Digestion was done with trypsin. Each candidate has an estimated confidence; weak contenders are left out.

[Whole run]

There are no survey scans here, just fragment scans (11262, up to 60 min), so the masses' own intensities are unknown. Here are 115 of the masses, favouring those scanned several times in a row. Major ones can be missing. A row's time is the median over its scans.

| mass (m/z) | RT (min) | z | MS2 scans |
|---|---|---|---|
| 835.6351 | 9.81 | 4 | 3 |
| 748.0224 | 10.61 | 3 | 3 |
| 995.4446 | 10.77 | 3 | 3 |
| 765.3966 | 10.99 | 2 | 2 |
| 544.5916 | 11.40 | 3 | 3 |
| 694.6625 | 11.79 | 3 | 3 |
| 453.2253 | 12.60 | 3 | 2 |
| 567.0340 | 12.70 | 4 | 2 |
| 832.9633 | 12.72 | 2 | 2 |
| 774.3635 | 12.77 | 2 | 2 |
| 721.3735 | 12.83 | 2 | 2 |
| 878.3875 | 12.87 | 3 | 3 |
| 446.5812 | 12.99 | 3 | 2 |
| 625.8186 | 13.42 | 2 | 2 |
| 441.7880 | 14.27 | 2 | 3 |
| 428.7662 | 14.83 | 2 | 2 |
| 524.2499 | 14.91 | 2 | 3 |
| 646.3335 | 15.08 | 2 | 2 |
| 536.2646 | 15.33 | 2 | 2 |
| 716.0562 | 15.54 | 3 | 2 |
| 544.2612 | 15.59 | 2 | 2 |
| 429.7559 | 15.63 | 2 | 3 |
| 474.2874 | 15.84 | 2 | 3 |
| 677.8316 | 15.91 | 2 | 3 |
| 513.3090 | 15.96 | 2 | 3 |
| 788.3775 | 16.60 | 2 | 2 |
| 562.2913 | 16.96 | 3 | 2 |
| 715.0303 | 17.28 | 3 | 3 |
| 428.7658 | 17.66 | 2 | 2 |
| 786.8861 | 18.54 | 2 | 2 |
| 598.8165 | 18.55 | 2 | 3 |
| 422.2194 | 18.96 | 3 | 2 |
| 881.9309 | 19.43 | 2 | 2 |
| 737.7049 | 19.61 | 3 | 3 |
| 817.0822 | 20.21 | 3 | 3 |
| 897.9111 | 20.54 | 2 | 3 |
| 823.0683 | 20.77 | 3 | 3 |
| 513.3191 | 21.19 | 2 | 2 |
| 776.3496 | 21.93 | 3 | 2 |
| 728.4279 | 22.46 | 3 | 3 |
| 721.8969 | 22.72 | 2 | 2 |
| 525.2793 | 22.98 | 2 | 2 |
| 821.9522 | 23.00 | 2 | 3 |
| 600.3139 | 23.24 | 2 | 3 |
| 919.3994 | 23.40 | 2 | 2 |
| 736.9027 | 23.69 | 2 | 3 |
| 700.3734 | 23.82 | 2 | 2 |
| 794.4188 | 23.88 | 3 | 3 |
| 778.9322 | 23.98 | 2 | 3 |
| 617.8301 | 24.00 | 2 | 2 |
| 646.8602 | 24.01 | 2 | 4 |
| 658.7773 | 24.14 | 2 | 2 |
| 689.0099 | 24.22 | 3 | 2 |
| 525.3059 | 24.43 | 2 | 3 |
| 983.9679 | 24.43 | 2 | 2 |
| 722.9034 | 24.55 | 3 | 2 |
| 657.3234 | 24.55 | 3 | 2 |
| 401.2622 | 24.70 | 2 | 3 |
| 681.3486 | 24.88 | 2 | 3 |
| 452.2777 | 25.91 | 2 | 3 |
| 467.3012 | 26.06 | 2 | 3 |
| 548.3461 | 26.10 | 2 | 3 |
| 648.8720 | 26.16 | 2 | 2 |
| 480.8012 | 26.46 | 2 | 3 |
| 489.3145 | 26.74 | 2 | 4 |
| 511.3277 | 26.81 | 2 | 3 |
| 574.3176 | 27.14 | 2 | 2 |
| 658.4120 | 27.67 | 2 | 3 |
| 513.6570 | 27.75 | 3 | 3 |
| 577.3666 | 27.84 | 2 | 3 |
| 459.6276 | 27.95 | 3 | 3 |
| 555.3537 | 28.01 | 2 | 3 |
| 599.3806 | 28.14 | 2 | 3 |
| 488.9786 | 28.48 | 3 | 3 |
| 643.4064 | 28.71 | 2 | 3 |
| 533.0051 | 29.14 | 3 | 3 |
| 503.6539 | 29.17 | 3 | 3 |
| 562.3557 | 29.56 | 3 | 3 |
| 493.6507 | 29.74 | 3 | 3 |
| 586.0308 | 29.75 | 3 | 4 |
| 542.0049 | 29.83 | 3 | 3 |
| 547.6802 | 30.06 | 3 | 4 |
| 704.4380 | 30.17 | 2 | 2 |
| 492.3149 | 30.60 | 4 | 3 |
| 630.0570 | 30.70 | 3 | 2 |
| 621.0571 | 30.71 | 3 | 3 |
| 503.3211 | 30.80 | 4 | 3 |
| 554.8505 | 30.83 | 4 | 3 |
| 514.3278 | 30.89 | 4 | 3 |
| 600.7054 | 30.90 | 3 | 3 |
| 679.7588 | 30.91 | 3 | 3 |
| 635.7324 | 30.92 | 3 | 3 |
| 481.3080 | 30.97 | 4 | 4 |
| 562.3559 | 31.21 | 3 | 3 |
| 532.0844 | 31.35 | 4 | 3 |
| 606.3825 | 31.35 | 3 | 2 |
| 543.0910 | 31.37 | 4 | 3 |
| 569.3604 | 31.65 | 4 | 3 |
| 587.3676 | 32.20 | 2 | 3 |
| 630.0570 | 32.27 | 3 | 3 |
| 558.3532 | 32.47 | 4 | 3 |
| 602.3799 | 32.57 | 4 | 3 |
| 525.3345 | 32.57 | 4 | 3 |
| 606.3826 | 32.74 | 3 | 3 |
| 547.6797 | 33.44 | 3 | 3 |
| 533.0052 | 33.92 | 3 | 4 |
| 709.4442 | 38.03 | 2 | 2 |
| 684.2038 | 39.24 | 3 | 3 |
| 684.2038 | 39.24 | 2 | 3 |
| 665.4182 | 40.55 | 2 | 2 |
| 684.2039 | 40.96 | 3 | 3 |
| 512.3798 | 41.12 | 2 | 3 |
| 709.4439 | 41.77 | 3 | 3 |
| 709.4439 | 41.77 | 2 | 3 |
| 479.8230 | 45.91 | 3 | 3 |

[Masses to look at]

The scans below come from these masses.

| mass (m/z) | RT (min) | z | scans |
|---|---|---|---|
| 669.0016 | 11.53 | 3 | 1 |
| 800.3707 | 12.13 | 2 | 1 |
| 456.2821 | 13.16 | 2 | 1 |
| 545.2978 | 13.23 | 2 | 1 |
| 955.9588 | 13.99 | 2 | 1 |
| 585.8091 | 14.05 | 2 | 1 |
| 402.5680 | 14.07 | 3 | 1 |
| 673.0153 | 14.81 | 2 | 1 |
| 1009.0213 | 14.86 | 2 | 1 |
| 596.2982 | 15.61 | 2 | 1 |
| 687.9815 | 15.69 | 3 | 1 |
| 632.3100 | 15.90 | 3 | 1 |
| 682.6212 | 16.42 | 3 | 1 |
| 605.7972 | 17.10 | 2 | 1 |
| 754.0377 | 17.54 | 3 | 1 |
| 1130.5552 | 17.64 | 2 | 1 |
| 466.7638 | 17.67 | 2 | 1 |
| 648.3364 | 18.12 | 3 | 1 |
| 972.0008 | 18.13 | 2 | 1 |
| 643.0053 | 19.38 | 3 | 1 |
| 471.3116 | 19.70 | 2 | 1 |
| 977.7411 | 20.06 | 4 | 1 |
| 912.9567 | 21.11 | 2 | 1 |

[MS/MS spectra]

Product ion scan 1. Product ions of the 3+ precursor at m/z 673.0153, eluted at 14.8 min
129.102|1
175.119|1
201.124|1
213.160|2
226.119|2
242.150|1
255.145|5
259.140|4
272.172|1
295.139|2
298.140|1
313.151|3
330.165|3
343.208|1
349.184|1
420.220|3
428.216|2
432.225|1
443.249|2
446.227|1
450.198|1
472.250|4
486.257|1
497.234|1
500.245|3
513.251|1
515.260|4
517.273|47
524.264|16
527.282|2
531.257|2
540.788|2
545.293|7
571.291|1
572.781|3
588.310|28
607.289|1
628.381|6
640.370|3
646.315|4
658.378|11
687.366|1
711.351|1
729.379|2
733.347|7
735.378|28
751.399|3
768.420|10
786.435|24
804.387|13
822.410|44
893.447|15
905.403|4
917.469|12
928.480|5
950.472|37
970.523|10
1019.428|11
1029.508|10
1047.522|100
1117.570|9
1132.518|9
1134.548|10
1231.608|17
Identified fragments: 175.119 y1 +R | 349.184 y3 +SS | 420.220 y4 +A | 517.273 y5 +P | 259.140 y5++ | 588.310 y6 +A | 735.378 y7 +F | 822.410 y8 +S | 893.447 y9 +A | 950.472 y10 +G | 1047.522 y11 +P | 524.264 y11++ | 1134.548 y12 +S | 1231.608 y13 +P | 446.227 b4 | 545.293 b5 +V | 658.378 b6 +L | 786.435 b7 +Q | 970.523 b9 +PS | 500.245 y5-NH3 | 1029.508 y11-H2O | 515.260 y11-H2O++ | 428.216 b4-H2O | 527.282 b5-H2O | 640.370 b6-H2O | 768.420 b7-H2O | 213.160 int VL | 226.119 int QP | 242.150 int LQ | 295.139 int QPS-H2O | 313.151 int QPS | 330.165 int TEV | 443.249 int TEVL | 497.234 int PSPGAS | 531.257 int PGASFA
Suggested sequence: SKTEVLQPSPGASFAPASSR (99%)

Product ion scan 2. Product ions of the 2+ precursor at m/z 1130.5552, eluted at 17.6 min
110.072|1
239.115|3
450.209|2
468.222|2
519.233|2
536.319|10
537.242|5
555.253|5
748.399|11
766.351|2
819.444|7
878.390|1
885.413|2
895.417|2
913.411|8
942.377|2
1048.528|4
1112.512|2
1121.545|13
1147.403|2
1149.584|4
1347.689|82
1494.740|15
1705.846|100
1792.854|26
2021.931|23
Identified fragments: 536.319 y4 | 748.399 y6 +PD | 819.444 y7 +A | 1048.528 y9 +TQ | 1149.584 y10 +T | 1347.689 y12 +PT | 1494.740 y13 +F | 1705.846 y15 +PN | 1792.854 y16 +S | 239.115 b2 +HT | 468.222 b4 +TQ | 555.253 b5 +S | 766.351 b7 +PN | 913.411 b8 +F | 450.209 b4-H2O | 537.242 b5-H2O | 895.417 b8-H2O | 1121.545 prec-H2O++ | 110.072 Imm-H
Suggested sequence: HTTQSPNFPTTTQAPDTFLR (99%)

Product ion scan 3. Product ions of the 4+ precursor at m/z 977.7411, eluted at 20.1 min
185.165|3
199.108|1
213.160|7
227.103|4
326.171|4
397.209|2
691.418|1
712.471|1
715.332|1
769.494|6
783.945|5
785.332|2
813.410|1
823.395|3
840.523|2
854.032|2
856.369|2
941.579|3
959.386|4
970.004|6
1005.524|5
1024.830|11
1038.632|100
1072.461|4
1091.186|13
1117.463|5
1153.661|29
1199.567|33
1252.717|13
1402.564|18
Identified fragments: 712.471 y6 | 769.494 y7 +G | 840.523 y8 +A | 941.579 y9 +T | 1038.632 y10 +P | 1153.661 y11 +D | 1252.717 y12 +V | 783.945 y15++ +GEK | 970.004 y19++ | 1005.524 y20++ +A | 813.410 y24+++ | 1091.186 y33+++ | 1199.567 y36+++ +PEV | 213.160 b2 +LV | 185.165 a2 | 199.108 int PT | 227.103 int PE | 326.171 int VPE | 397.209 int PEVA
Suggested sequence: LVVPEVAESGDATDSDKNAAGEADGEKVDPTAGPLLLTR (90%)

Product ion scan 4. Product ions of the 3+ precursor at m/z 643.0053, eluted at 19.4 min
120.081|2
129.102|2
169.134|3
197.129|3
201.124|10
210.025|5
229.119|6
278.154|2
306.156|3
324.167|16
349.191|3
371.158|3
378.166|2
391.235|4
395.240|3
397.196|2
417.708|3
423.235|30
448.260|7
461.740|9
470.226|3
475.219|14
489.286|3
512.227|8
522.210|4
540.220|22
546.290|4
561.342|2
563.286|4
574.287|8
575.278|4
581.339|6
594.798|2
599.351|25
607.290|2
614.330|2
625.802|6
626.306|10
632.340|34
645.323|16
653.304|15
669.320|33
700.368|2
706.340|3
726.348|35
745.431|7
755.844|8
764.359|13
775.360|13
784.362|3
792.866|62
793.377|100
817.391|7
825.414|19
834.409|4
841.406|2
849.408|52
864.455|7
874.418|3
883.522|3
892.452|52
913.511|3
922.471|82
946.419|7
Identified fragments: 278.154 y2 +MK | 349.191 y3 +A | 448.260 y4 +V | 563.286 y5 +D | 726.348 y6 +Y | 825.414 y7 +V | 922.471 y8 +P | 461.740 y8++ | 632.340 y11++ +EVL | 324.167 b3 +SVH | 423.235 b4 +V | 793.377 b8 | 397.196 b8++ | 892.452 b9 +V | 129.102 y1-H2O | 306.156 b3-H2O | 395.240 a4 | 864.455 a9 | 169.134 int VP-CO | 197.129 int VP | 201.124 int EV-CO | 229.119 int EV | 371.158 int PSGE | 378.166 int VYD | 470.226 int PSGEV | 475.219 int PVYD | 574.287 int PVYDV | 645.323 int PVYDVA
Suggested sequence: SVHVPSGEVLPVYDVAMK (99%)

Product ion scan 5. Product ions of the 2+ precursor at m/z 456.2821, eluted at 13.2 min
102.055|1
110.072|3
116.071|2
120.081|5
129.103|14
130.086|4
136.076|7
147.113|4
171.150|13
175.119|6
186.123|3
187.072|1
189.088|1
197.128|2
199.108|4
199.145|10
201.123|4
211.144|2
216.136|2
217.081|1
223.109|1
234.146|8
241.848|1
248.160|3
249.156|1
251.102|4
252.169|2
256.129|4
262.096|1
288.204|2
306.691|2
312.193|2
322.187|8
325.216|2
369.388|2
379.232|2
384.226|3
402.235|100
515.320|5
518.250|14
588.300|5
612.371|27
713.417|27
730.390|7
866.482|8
Identified fragments: 147.113 y1 +K | 234.146 y2 +S | 402.235 y4 +PA | 515.320 y5 +I | 612.371 y6 +P | 306.691 y6++ | 713.417 y7 +T | 199.145 b2 +VV | 129.103 y1-H2O | 130.086 y1-NH3 | 216.136 y2-H2O | 384.226 y4-H2O | 249.156 y5-H2O++ | 379.232 b4-H2O | 171.150 a2 | 199.108 int TP | 201.123 int VT | 211.144 int PI | 256.129 int PAS | 312.193 int TPI
Suggested sequence: VVTPIPASK (99%)

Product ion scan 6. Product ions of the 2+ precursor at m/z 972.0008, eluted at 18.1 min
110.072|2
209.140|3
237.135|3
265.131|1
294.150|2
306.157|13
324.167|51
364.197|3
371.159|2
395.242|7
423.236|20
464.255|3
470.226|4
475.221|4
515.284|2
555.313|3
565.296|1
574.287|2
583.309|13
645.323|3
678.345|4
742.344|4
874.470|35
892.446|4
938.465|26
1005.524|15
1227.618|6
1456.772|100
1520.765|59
Relative to scan 4, this peptide measures about 15.99 Da heavier. Recurring here: scan 4's b3, b4 and b9. Moved by the same mass: scan 4's y2 to 294.150, y4 to 464.255, y6 to 742.344, y8 to 938.465.
Identified fragments: 294.150 y2 +M(ox)K | 464.255 y4 +VA | 742.344 y6 +YD | 938.465 y8 +PV | 1520.765 y14 | 324.167 b3 +SVH | 423.236 b4 +V | 892.446 b9 | 1005.524 b10 +L | 515.284 y5-CH4SO | 678.345 y6-CH4SO | 874.470 y8-CH4SO | 1456.772 y14-CH4SO | 306.157 b3-H2O | 395.242 a4 | 209.140 int VH-CO | 237.135 int VH | 371.159 int PSGE | 470.226 int PSGEV | 475.221 int PVYD | 574.287 int PVYDV | 583.309 int PSGEVL | 645.323 int PVYDVA | 110.072 Imm-H
Suggested sequence: SVHVPSGEVLPVYDVAM(ox)K (90%)

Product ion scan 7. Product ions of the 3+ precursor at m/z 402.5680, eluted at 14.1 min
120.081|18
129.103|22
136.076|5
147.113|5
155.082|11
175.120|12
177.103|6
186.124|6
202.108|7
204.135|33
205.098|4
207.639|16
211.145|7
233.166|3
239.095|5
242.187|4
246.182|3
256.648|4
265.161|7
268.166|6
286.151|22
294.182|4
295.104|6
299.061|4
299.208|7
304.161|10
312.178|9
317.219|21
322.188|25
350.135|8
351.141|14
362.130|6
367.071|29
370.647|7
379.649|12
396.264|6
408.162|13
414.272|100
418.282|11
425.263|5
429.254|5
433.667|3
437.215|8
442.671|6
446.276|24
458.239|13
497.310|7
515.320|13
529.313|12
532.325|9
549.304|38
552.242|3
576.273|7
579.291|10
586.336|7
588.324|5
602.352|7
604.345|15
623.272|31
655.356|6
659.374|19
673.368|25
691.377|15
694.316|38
Identified fragments: 147.113 y1 +K | 204.135 y2 +G | 317.219 y3 +I | 414.272 y4 +P | 207.639 y4++ | 515.320 y5 +T | 602.352 y6 +S | 659.374 y7 +G | 242.187 b2 +KL | 299.208 b3 +G | 446.276 b4 +F | 604.345 b6 +TG | 691.377 b7 +S | 129.103 y1-H2O | 186.124 y2-H2O | 396.264 y4-H2O | 497.310 y5-H2O | 429.254 b4-NH3 | 529.313 b5-H2O | 265.161 b5-H2O++ | 586.336 b6-H2O | 673.368 b7-H2O | 418.282 a4 | 177.103 int GF-CO | 205.098 int GF | 211.145 int PI | 268.166 int PIG | 120.081 Imm-F
Suggested sequence: KLGFTGSTPIGK (99%)

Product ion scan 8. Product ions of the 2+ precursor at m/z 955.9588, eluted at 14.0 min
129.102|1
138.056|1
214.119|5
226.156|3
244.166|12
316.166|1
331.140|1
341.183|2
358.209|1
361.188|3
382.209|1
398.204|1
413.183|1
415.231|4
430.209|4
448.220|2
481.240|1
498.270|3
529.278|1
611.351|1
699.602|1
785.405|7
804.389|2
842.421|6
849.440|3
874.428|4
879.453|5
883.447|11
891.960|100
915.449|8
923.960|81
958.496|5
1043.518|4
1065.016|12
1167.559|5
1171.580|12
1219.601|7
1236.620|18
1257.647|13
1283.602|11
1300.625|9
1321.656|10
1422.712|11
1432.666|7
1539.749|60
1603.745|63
Identified fragments: 244.166 y2 +PK | 358.209 y3 +N | 415.231 y4 +G | 214.119 b2 +VN | 361.188 b3 +F | 448.220 b4 +S | 804.389 b7 +VEQ | 129.102 y1-H2O | 226.156 y2-H2O | 341.183 y3-NH3 | 398.204 y4-NH3 | 498.270 y5-CH4SO | 611.351 y6-CH4SO | 430.209 b4-H2O | 529.278 b5-H2O | 923.960 prec-CH4SO++
Suggested sequence: VNFSVEQM(ox)REIM(ox)GNPK (90%)

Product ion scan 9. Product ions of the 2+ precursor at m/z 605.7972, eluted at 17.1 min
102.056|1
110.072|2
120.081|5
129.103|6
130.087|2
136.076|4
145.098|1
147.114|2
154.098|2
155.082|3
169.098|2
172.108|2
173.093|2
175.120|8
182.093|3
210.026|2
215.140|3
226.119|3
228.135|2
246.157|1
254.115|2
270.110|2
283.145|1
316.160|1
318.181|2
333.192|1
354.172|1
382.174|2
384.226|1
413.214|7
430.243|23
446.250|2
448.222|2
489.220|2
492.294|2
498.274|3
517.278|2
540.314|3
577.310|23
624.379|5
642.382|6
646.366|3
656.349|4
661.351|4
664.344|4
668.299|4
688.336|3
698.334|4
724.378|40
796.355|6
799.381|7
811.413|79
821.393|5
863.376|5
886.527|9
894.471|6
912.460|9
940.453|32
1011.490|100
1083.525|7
Identified fragments: 175.120 y1 +R | 333.192 y3 +AS | 430.243 y4 +P | 577.310 y5 +F | 724.378 y6 +F | 811.413 y7 +S | 940.453 y8 +E | 1011.490 y9 +A | 316.160 y3-NH3 | 413.214 y4-NH3 | 182.093 b2-H2O | 254.115 b3-NH3 | 382.174 b4-H2O | 172.108 a2 | 169.098 int PA | 102.056 Imm-E | 120.081 Imm-F
Suggested sequence: QAAESFFPASR (99%)

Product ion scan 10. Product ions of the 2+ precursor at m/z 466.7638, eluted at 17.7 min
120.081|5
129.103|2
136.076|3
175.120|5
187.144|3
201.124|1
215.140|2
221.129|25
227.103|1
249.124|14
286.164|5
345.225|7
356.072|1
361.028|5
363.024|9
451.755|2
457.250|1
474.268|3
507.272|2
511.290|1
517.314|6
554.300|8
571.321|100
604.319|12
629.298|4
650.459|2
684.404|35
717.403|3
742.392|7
Identified fragments: 175.120 y1 +R | 345.225 y3 +GL | 474.268 y4 +E | 571.321 y5 +P | 286.164 y5++ | 684.404 y6 +I | 249.124 b2 +TF | 554.300 y5-NH3 | 221.129 a2 | 227.103 int PE | 120.081 Imm-F
Suggested sequence: TFIPEGLR (99%)

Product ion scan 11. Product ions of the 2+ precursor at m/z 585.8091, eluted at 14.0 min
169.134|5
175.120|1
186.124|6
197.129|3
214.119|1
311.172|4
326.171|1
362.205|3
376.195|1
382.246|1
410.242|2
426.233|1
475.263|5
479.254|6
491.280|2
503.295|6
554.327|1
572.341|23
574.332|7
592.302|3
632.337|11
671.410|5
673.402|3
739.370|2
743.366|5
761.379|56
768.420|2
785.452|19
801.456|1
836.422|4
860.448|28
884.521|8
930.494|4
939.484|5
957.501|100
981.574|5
Identified fragments: 175.120 y1 +R | 503.295 y4 +SLQ | 632.337 y5 +E | 761.379 y6 +E | 860.448 y7 +V | 957.501 y8 +P | 479.254 y8++ | 214.119 b2 +NV | 311.172 b3 +P | 410.242 b4 +V | 743.366 y6-H2O | 939.484 y8-H2O | 186.124 a2 | 382.246 a4 | 169.134 int VP-CO | 197.129 int VP | 326.171 int PVE
Suggested sequence: NVPVEESLQR (99%)
Likely also present: STPVNVPISQK (2+, m/z 585.33): 362.205 y3 | 572.341 y5 | 671.410 y6 | 785.452 y7 | 884.521 y8 | 981.574 y9

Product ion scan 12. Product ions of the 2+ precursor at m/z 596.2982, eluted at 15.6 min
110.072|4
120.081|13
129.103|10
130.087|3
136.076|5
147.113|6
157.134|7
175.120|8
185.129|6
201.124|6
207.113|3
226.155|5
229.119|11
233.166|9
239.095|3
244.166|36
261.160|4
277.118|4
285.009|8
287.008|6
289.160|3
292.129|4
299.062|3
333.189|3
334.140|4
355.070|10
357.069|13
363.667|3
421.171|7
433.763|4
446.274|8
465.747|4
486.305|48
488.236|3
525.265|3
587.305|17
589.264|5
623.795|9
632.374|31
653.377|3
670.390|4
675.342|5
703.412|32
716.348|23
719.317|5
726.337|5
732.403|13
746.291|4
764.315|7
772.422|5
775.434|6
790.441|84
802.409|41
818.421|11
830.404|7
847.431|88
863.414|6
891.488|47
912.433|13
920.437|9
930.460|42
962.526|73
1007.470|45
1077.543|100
Identified fragments: 147.113 y1 +K | 244.166 y2 +P | 488.236 y4 +ED | 587.305 y5 +V | 716.348 y6 +E | 863.414 y7 +F | 920.437 y8 +G | 1007.470 y9 +S | 185.129 b2 +LA | 129.103 y1-H2O | 130.087 y1-NH3 | 226.155 y2-H2O | 157.134 a2 | 120.081 Imm-F
Suggested sequence: LASGFEVEDPK (99%)

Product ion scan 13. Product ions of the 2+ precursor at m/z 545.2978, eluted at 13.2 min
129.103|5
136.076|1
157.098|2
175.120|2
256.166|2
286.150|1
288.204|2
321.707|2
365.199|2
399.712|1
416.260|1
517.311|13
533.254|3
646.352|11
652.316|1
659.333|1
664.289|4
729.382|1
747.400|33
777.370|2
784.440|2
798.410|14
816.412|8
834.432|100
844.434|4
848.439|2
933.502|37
Identified fragments: 175.120 y1 +R | 416.260 y3 +LQ | 517.311 y4 +T | 646.352 y5 +E | 747.400 y6 +T | 834.432 y7 +S | 933.502 y8 +V | 157.098 b2 +GV | 256.166 b3 +V | 286.150 y2-NH3 | 729.382 y6-H2O | 365.199 y6-H2O++ | 129.103 a2
Suggested sequence: GVVSTETLQR (99%)

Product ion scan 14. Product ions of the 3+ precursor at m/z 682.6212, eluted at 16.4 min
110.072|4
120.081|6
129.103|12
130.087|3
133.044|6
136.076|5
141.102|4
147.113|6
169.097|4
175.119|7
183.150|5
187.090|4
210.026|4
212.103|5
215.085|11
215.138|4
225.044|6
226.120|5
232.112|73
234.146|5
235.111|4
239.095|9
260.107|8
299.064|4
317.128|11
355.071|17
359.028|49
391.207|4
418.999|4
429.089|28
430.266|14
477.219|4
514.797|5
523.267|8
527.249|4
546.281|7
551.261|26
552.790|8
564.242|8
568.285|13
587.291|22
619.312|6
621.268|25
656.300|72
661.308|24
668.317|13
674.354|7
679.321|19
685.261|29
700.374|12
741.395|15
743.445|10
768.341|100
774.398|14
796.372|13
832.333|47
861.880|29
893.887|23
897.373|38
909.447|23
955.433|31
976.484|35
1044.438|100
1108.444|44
Identified fragments: 147.113 y1 +K | 234.146 y2 +S | 685.261 y6 | 832.333 y7 +F | 1108.444 y9 +FE | 893.887 y15++ | 260.107 b2 +C(cam)V | 317.128 b3 +G | 129.103 y1-H2O | 130.087 y1-NH3 | 564.242 y5-CH4SO | 621.268 y6-CH4SO | 768.341 y7-CH4SO | 897.373 y8-CH4SO | 861.880 y15-CH4SO++ | 133.044 a1 | 232.112 a2 | 110.072 Imm-H | 120.081 Imm-F
Suggested sequence: C(cam)VGLQDHQFEFGSC(cam)M(ox)SK (90%)

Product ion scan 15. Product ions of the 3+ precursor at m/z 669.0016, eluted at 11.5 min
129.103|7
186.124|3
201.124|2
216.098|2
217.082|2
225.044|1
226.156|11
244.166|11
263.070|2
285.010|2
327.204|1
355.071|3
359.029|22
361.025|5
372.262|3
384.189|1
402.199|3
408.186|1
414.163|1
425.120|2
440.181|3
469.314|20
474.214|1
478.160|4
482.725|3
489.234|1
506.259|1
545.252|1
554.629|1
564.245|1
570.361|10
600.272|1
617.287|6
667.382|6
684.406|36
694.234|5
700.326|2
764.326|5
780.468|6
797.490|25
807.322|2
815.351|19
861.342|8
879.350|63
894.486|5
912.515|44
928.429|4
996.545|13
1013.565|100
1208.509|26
Identified fragments: 244.166 y2 +PK | 372.262 y3 +K | 469.314 y4 +P | 570.361 y5 +T | 684.406 y6 +N | 797.490 y7 +I | 912.515 y8 +D | 1013.565 y9 +T | 186.124 b2 +GK | 402.199 b4 +SE | 489.234 b5 +S | 617.287 b6 +Q | 764.326 b7 +M(ox) | 879.350 b8 +D | 440.181 b8++ | 1208.509 b11 +ITD | 129.103 y1-H2O | 226.156 y2-H2O | 667.382 y6-NH3 | 780.468 y7-NH3 | 996.545 y9-NH3 | 384.189 b4-H2O | 700.326 b7-CH4SO | 815.351 b8-CH4SO | 861.342 b8-H2O | 216.098 int SQ | 217.082 int SE | 263.070 int M(ox)D | 327.204 int TPK | 478.160 int SQM(ox)D
Suggested sequence: GKSESQM(ox)DITDINTPKPK (99%)

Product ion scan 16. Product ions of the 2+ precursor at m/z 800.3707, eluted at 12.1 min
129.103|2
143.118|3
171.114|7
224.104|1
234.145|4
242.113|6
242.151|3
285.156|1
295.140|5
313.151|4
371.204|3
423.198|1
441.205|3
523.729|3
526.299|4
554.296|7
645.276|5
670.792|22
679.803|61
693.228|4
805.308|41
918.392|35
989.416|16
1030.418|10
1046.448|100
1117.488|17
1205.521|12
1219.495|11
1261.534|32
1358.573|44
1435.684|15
Identified fragments: 234.145 y2 +SK | 371.204 y3 +H | 645.276 y5 +C(cam)N | 805.308 y6 +C(cam) | 918.392 y7 +L | 989.416 y8 +A | 1046.448 y9 +G | 523.729 y9++ | 1117.488 y10 +A | 1261.534 y12 +GS | 679.803 y13++ +P | 171.114 b2 +GL | 242.151 b3 +A | 554.296 b7 | 129.103 y1-H2O | 670.792 y13-H2O++ | 143.118 a2 | 526.299 a7 | 224.104 int PGS-H2O | 242.113 int PGS | 313.151 int APGS
Suggested sequence: GLAPGSAGALC(cam)C(cam)NHSK (99%)

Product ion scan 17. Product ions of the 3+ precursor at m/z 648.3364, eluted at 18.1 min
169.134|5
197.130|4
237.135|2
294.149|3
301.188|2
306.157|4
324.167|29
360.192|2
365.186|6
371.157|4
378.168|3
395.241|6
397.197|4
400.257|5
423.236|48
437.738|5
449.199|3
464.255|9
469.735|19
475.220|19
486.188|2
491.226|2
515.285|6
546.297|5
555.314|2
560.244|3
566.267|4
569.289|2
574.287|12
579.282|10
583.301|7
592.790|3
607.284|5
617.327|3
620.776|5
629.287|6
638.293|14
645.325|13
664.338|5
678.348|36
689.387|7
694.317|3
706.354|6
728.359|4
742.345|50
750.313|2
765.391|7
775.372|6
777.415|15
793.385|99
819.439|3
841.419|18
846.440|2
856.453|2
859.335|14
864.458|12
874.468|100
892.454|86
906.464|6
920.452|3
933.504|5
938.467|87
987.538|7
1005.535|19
Same neutral mass as scan 6, in a different charge state and at about the same time. Recurring here: scan 6's b3, b4, b9, b10, y2, y4, y6 and y8.
Identified fragments: 294.149 y2 +M(ox)K | 365.186 y3 +A | 464.255 y4 +V | 579.282 y5 +D | 742.345 y6 +Y | 841.419 y7 +V | 938.467 y8 +P | 469.735 y8++ | 324.167 b3 +SVH | 423.236 b4 +V | 664.338 b7 +PSG | 793.385 b8 +E | 397.197 b8++ | 892.454 b9 +V | 1005.535 b10 +L | 301.188 y3-CH4SO | 400.257 y4-CH4SO | 515.285 y5-CH4SO | 678.348 y6-CH4SO | 777.415 y7-CH4SO | 874.468 y8-CH4SO | 920.452 y8-H2O | 437.738 y8-CH4SO++ | 306.157 b3-H2O | 775.372 b8-H2O | 395.241 a4 | 765.391 a8 | 864.458 a9 | 169.134 int VP-CO | 197.130 int VP | 237.135 int VH | 360.192 int PVY | 371.157 int PSGE | 378.168 int VYD | 475.220 int PVYD | 574.287 int PVYDV | 645.325 int PVYDVA
Suggested sequence: SVHVPSGEVLPVYDVAM(ox)K (99%)

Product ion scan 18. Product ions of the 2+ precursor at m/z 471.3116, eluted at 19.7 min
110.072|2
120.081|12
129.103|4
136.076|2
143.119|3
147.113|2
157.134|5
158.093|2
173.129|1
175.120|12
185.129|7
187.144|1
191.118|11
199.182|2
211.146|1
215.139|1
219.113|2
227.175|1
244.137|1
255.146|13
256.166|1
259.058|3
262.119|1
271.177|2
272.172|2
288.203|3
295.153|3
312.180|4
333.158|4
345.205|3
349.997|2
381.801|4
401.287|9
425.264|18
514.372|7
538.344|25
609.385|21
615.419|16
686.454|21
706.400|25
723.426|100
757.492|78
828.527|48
Identified fragments: 175.120 y1 +R | 288.203 y2 +L | 401.287 y3 +L | 514.372 y4 +L | 615.419 y5 +T | 686.454 y6 +A | 757.492 y7 +A | 828.527 y8 +A | 185.129 b2 +LA | 256.166 b3 +A | 158.093 y1-NH3 | 271.177 y2-NH3 | 157.134 a2 | 187.144 int TL-CO | 199.182 int LL-CO | 215.139 int TL | 227.175 int LL
Suggested sequence: LAAATLLLR (99%)

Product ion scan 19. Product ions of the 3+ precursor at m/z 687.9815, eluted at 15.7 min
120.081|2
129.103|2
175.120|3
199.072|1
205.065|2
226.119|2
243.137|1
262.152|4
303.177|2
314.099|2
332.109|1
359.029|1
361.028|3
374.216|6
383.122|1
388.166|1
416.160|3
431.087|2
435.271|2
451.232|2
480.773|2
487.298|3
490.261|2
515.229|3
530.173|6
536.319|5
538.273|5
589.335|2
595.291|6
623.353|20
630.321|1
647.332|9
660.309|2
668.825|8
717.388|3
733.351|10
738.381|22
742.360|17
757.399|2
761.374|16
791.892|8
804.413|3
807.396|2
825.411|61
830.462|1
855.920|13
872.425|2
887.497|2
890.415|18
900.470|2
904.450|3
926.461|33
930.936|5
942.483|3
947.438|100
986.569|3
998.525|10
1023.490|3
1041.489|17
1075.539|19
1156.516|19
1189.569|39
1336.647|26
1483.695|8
Identified fragments: 175.120 y1 +R | 303.177 y3 +AG | 374.216 y4 +A | 487.298 y5 +I | 647.332 y6 +C(cam) | 761.374 y7 +N | 890.415 y8 +E | 947.438 y9 +G | 1075.539 y10 +K | 538.273 y10++ | 1189.569 y11 +N | 595.291 y11++ | 1336.647 y12 +F | 668.825 y12++ | 1483.695 y13 +F | 742.360 y13++ | 791.892 y14++ +V | 855.920 y16++ +GA | 205.065 b2 +M(ox)G | 660.309 y12-NH3++ | 733.351 y13-H2O++ | 416.160 b5-CH4SO | 515.229 b6-CH4SO | 388.166 int NC(cam)I | 120.081 Imm-F
Suggested sequence: M(ox)GM(ox)GAVFFNKGENC(cam)IAAGR (99%)
Likely also present: ESDDTSDSTFLR (2+, m/z 686.80): 332.109 b3 | 435.271 y3 | 536.319 y4 | 623.353 y5 | 738.381 y6 | 825.411 y7 | 926.461 y8 | 1041.489 y9 | 1156.516 y10

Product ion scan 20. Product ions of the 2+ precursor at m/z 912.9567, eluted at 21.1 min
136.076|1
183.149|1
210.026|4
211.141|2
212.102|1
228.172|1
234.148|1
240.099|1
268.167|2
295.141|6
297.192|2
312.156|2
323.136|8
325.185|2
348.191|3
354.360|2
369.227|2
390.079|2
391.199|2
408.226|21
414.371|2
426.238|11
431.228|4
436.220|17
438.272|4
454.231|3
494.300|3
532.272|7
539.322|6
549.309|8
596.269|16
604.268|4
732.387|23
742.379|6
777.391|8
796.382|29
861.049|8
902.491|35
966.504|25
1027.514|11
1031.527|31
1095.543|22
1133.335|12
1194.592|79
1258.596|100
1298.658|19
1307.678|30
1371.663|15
Identified fragments: 234.148 y2 +SK | 348.191 y3 +N | 596.269 y5 +TM(ox) | 796.382 y7 +SL | 966.504 y9 +GI | 1095.543 y10 +E | 1258.596 y11 +Y | 1371.663 y12 +L | 454.231 b5 | 431.228 y4-CH4SO | 532.272 y5-CH4SO | 732.387 y7-CH4SO | 902.491 y9-CH4SO | 323.136 b4-H2O | 436.220 b5-H2O | 549.309 b6-H2O | 426.238 a5 | 212.102 int GGP | 268.167 int GPL | 325.185 int GGPL | 136.076 Imm-Y
Suggested sequence: EGGPLLYEGISLTM(ox)NSK (99%)

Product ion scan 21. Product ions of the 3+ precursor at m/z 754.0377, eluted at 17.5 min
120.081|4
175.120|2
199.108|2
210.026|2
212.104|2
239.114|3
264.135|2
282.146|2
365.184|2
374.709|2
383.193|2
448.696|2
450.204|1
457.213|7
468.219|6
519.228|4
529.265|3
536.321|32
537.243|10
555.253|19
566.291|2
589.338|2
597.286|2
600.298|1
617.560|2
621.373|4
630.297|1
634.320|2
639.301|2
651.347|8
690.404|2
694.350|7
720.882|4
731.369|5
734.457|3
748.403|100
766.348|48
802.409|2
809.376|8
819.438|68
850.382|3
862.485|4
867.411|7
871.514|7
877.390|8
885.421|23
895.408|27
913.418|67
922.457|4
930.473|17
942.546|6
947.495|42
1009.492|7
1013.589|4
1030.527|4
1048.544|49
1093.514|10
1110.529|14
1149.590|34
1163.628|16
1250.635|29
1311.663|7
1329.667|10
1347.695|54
The same neutral mass as scan 2, in a different charge state and at about the same time. Recurring here: scan 2's b7, b8, y4, y6, y7, y9, y10 and y12.
Identified fragments: 175.120 y1 +R | 536.321 y4 +TFL | 651.347 y5 +D | 748.403 y6 +P | 819.438 y7 +A | 947.495 y8 +Q | 1048.544 y9 +T | 1149.590 y10 +T | 1250.635 y11 +T | 1347.695 y12 +P | 239.114 b2 +HT | 468.219 b4 +TQ | 555.253 b5 +S | 766.348 b7 +PN | 913.418 b8 +F | 457.213 b8++ | 634.320 y5-NH3 | 731.369 y6-NH3 | 802.409 y7-NH3 | 930.473 y8-NH3 | 1030.527 y9-H2O | 566.291 y10-H2O++ | 537.243 b5-H2O | 895.408 b8-H2O | 448.696 b8-NH3++ | 1093.514 b10-H2O | 885.421 a8 | 199.108 int PT | 212.104 int PN | 529.265 int PTTTQ | 600.298 int PTTTQA | 120.081 Imm-F
Suggested sequence: HTTQSPNFPTTTQAPDTFLR (99%)

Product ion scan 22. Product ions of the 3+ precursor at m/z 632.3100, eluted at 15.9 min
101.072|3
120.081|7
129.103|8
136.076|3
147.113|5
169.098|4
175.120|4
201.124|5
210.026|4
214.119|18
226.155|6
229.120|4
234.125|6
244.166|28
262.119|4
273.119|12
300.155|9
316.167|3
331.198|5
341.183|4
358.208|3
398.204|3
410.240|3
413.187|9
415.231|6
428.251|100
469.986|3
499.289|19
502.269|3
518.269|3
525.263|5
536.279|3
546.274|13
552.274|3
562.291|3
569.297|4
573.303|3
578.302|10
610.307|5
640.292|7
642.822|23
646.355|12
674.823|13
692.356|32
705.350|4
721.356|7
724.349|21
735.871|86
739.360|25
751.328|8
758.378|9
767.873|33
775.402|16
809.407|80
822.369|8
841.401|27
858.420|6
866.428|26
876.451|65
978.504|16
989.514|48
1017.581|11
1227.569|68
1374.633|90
Compared with scan 8, this peptide measures about 15.99 Da lighter. The peaks in common include scan 8's b2, y2, y3 and y4.
Identified fragments: 147.113 y1 +K | 244.166 y2 +P | 358.208 y3 +N | 415.231 y4 +G | 546.274 y5 +M | 610.307 y10++ | 674.823 y11++ +E | 724.349 y12++ +V | 767.873 y13++ +S | 841.401 y14++ +F | 214.119 b2 +VN | 129.103 y1-H2O | 226.155 y2-H2O | 341.183 y3-NH3 | 398.204 y4-NH3 | 578.302 y10-CH4SO++ | 642.822 y11-CH4SO++ | 692.356 y12-CH4SO++ | 735.871 y13-CH4SO++ | 809.407 y14-CH4SO++ | 101.072 Imm-Q | 120.081 Imm-F
Suggested sequence: VNFSVEQM(ox)REIMGNPK (95%)

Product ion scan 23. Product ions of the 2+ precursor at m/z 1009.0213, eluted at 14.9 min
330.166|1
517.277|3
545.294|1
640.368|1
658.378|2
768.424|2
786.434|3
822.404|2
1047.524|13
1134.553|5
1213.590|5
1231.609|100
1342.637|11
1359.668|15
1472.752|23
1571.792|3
The same neutral mass as scan 1, in a different charge state and at about the same time. Recurring here: that scan's b5, b6, b7, y5, y11, y12 and y13.
Identified fragments: 517.277 y5 | 1047.524 y11 | 1134.553 y12 +S | 1231.609 y13 +P | 1359.668 y14 +Q | 1472.752 y15 +L | 545.294 b5 | 658.378 b6 +L | 786.434 b7 +Q | 1213.590 y13-H2O | 1342.637 y14-NH3 | 640.368 b6-H2O | 768.424 b7-H2O | 330.166 int TEV
Suggested sequence: SKTEVLQPSPGASFAPASSR (90%)

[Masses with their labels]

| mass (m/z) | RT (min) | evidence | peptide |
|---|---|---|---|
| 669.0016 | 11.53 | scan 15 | GKSESQM(ox)DITDINTPKPK |
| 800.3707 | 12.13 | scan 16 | GLAPGSAGALC(cam)C(cam)NHSK |
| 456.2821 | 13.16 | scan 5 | VVTPIPASK |
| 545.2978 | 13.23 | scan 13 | GVVSTETLQR |
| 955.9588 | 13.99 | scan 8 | VNFSVEQM(ox)REIM(ox)GNPK |
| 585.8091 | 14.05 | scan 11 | NVPVEESLQR |
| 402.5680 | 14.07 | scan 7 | KLGFTGSTPIGK |
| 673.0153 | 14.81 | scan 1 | SKTEVLQPSPGASFAPASSR |
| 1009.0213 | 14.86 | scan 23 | SKTEVLQPSPGASFAPASSR |
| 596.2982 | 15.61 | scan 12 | LASGFEVEDPK |
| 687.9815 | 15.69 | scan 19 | M(ox)GM(ox)GAVFFNKGENC(cam)IAAGR |
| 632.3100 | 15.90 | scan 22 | VNFSVEQM(ox)REIMGNPK |
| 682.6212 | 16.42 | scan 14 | C(cam)VGLQDHQFEFGSC(cam)M(ox)SK |
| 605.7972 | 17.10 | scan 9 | QAAESFFPASR |
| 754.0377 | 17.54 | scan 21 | HTTQSPNFPTTTQAPDTFLR |
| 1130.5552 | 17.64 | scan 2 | HTTQSPNFPTTTQAPDTFLR |
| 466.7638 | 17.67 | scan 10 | TFIPEGLR |
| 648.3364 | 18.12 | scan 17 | SVHVPSGEVLPVYDVAM(ox)K |
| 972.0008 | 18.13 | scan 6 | SVHVPSGEVLPVYDVAM(ox)K |
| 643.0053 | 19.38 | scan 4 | SVHVPSGEVLPVYDVAMK |
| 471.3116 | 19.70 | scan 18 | LAAATLLLR |
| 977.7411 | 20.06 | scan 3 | LVVPEVAESGDATDSDKNAAGEADGEKVDPTAGPLLLTR |
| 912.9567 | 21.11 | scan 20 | EGGPLLYEGISLTM(ox)NSK |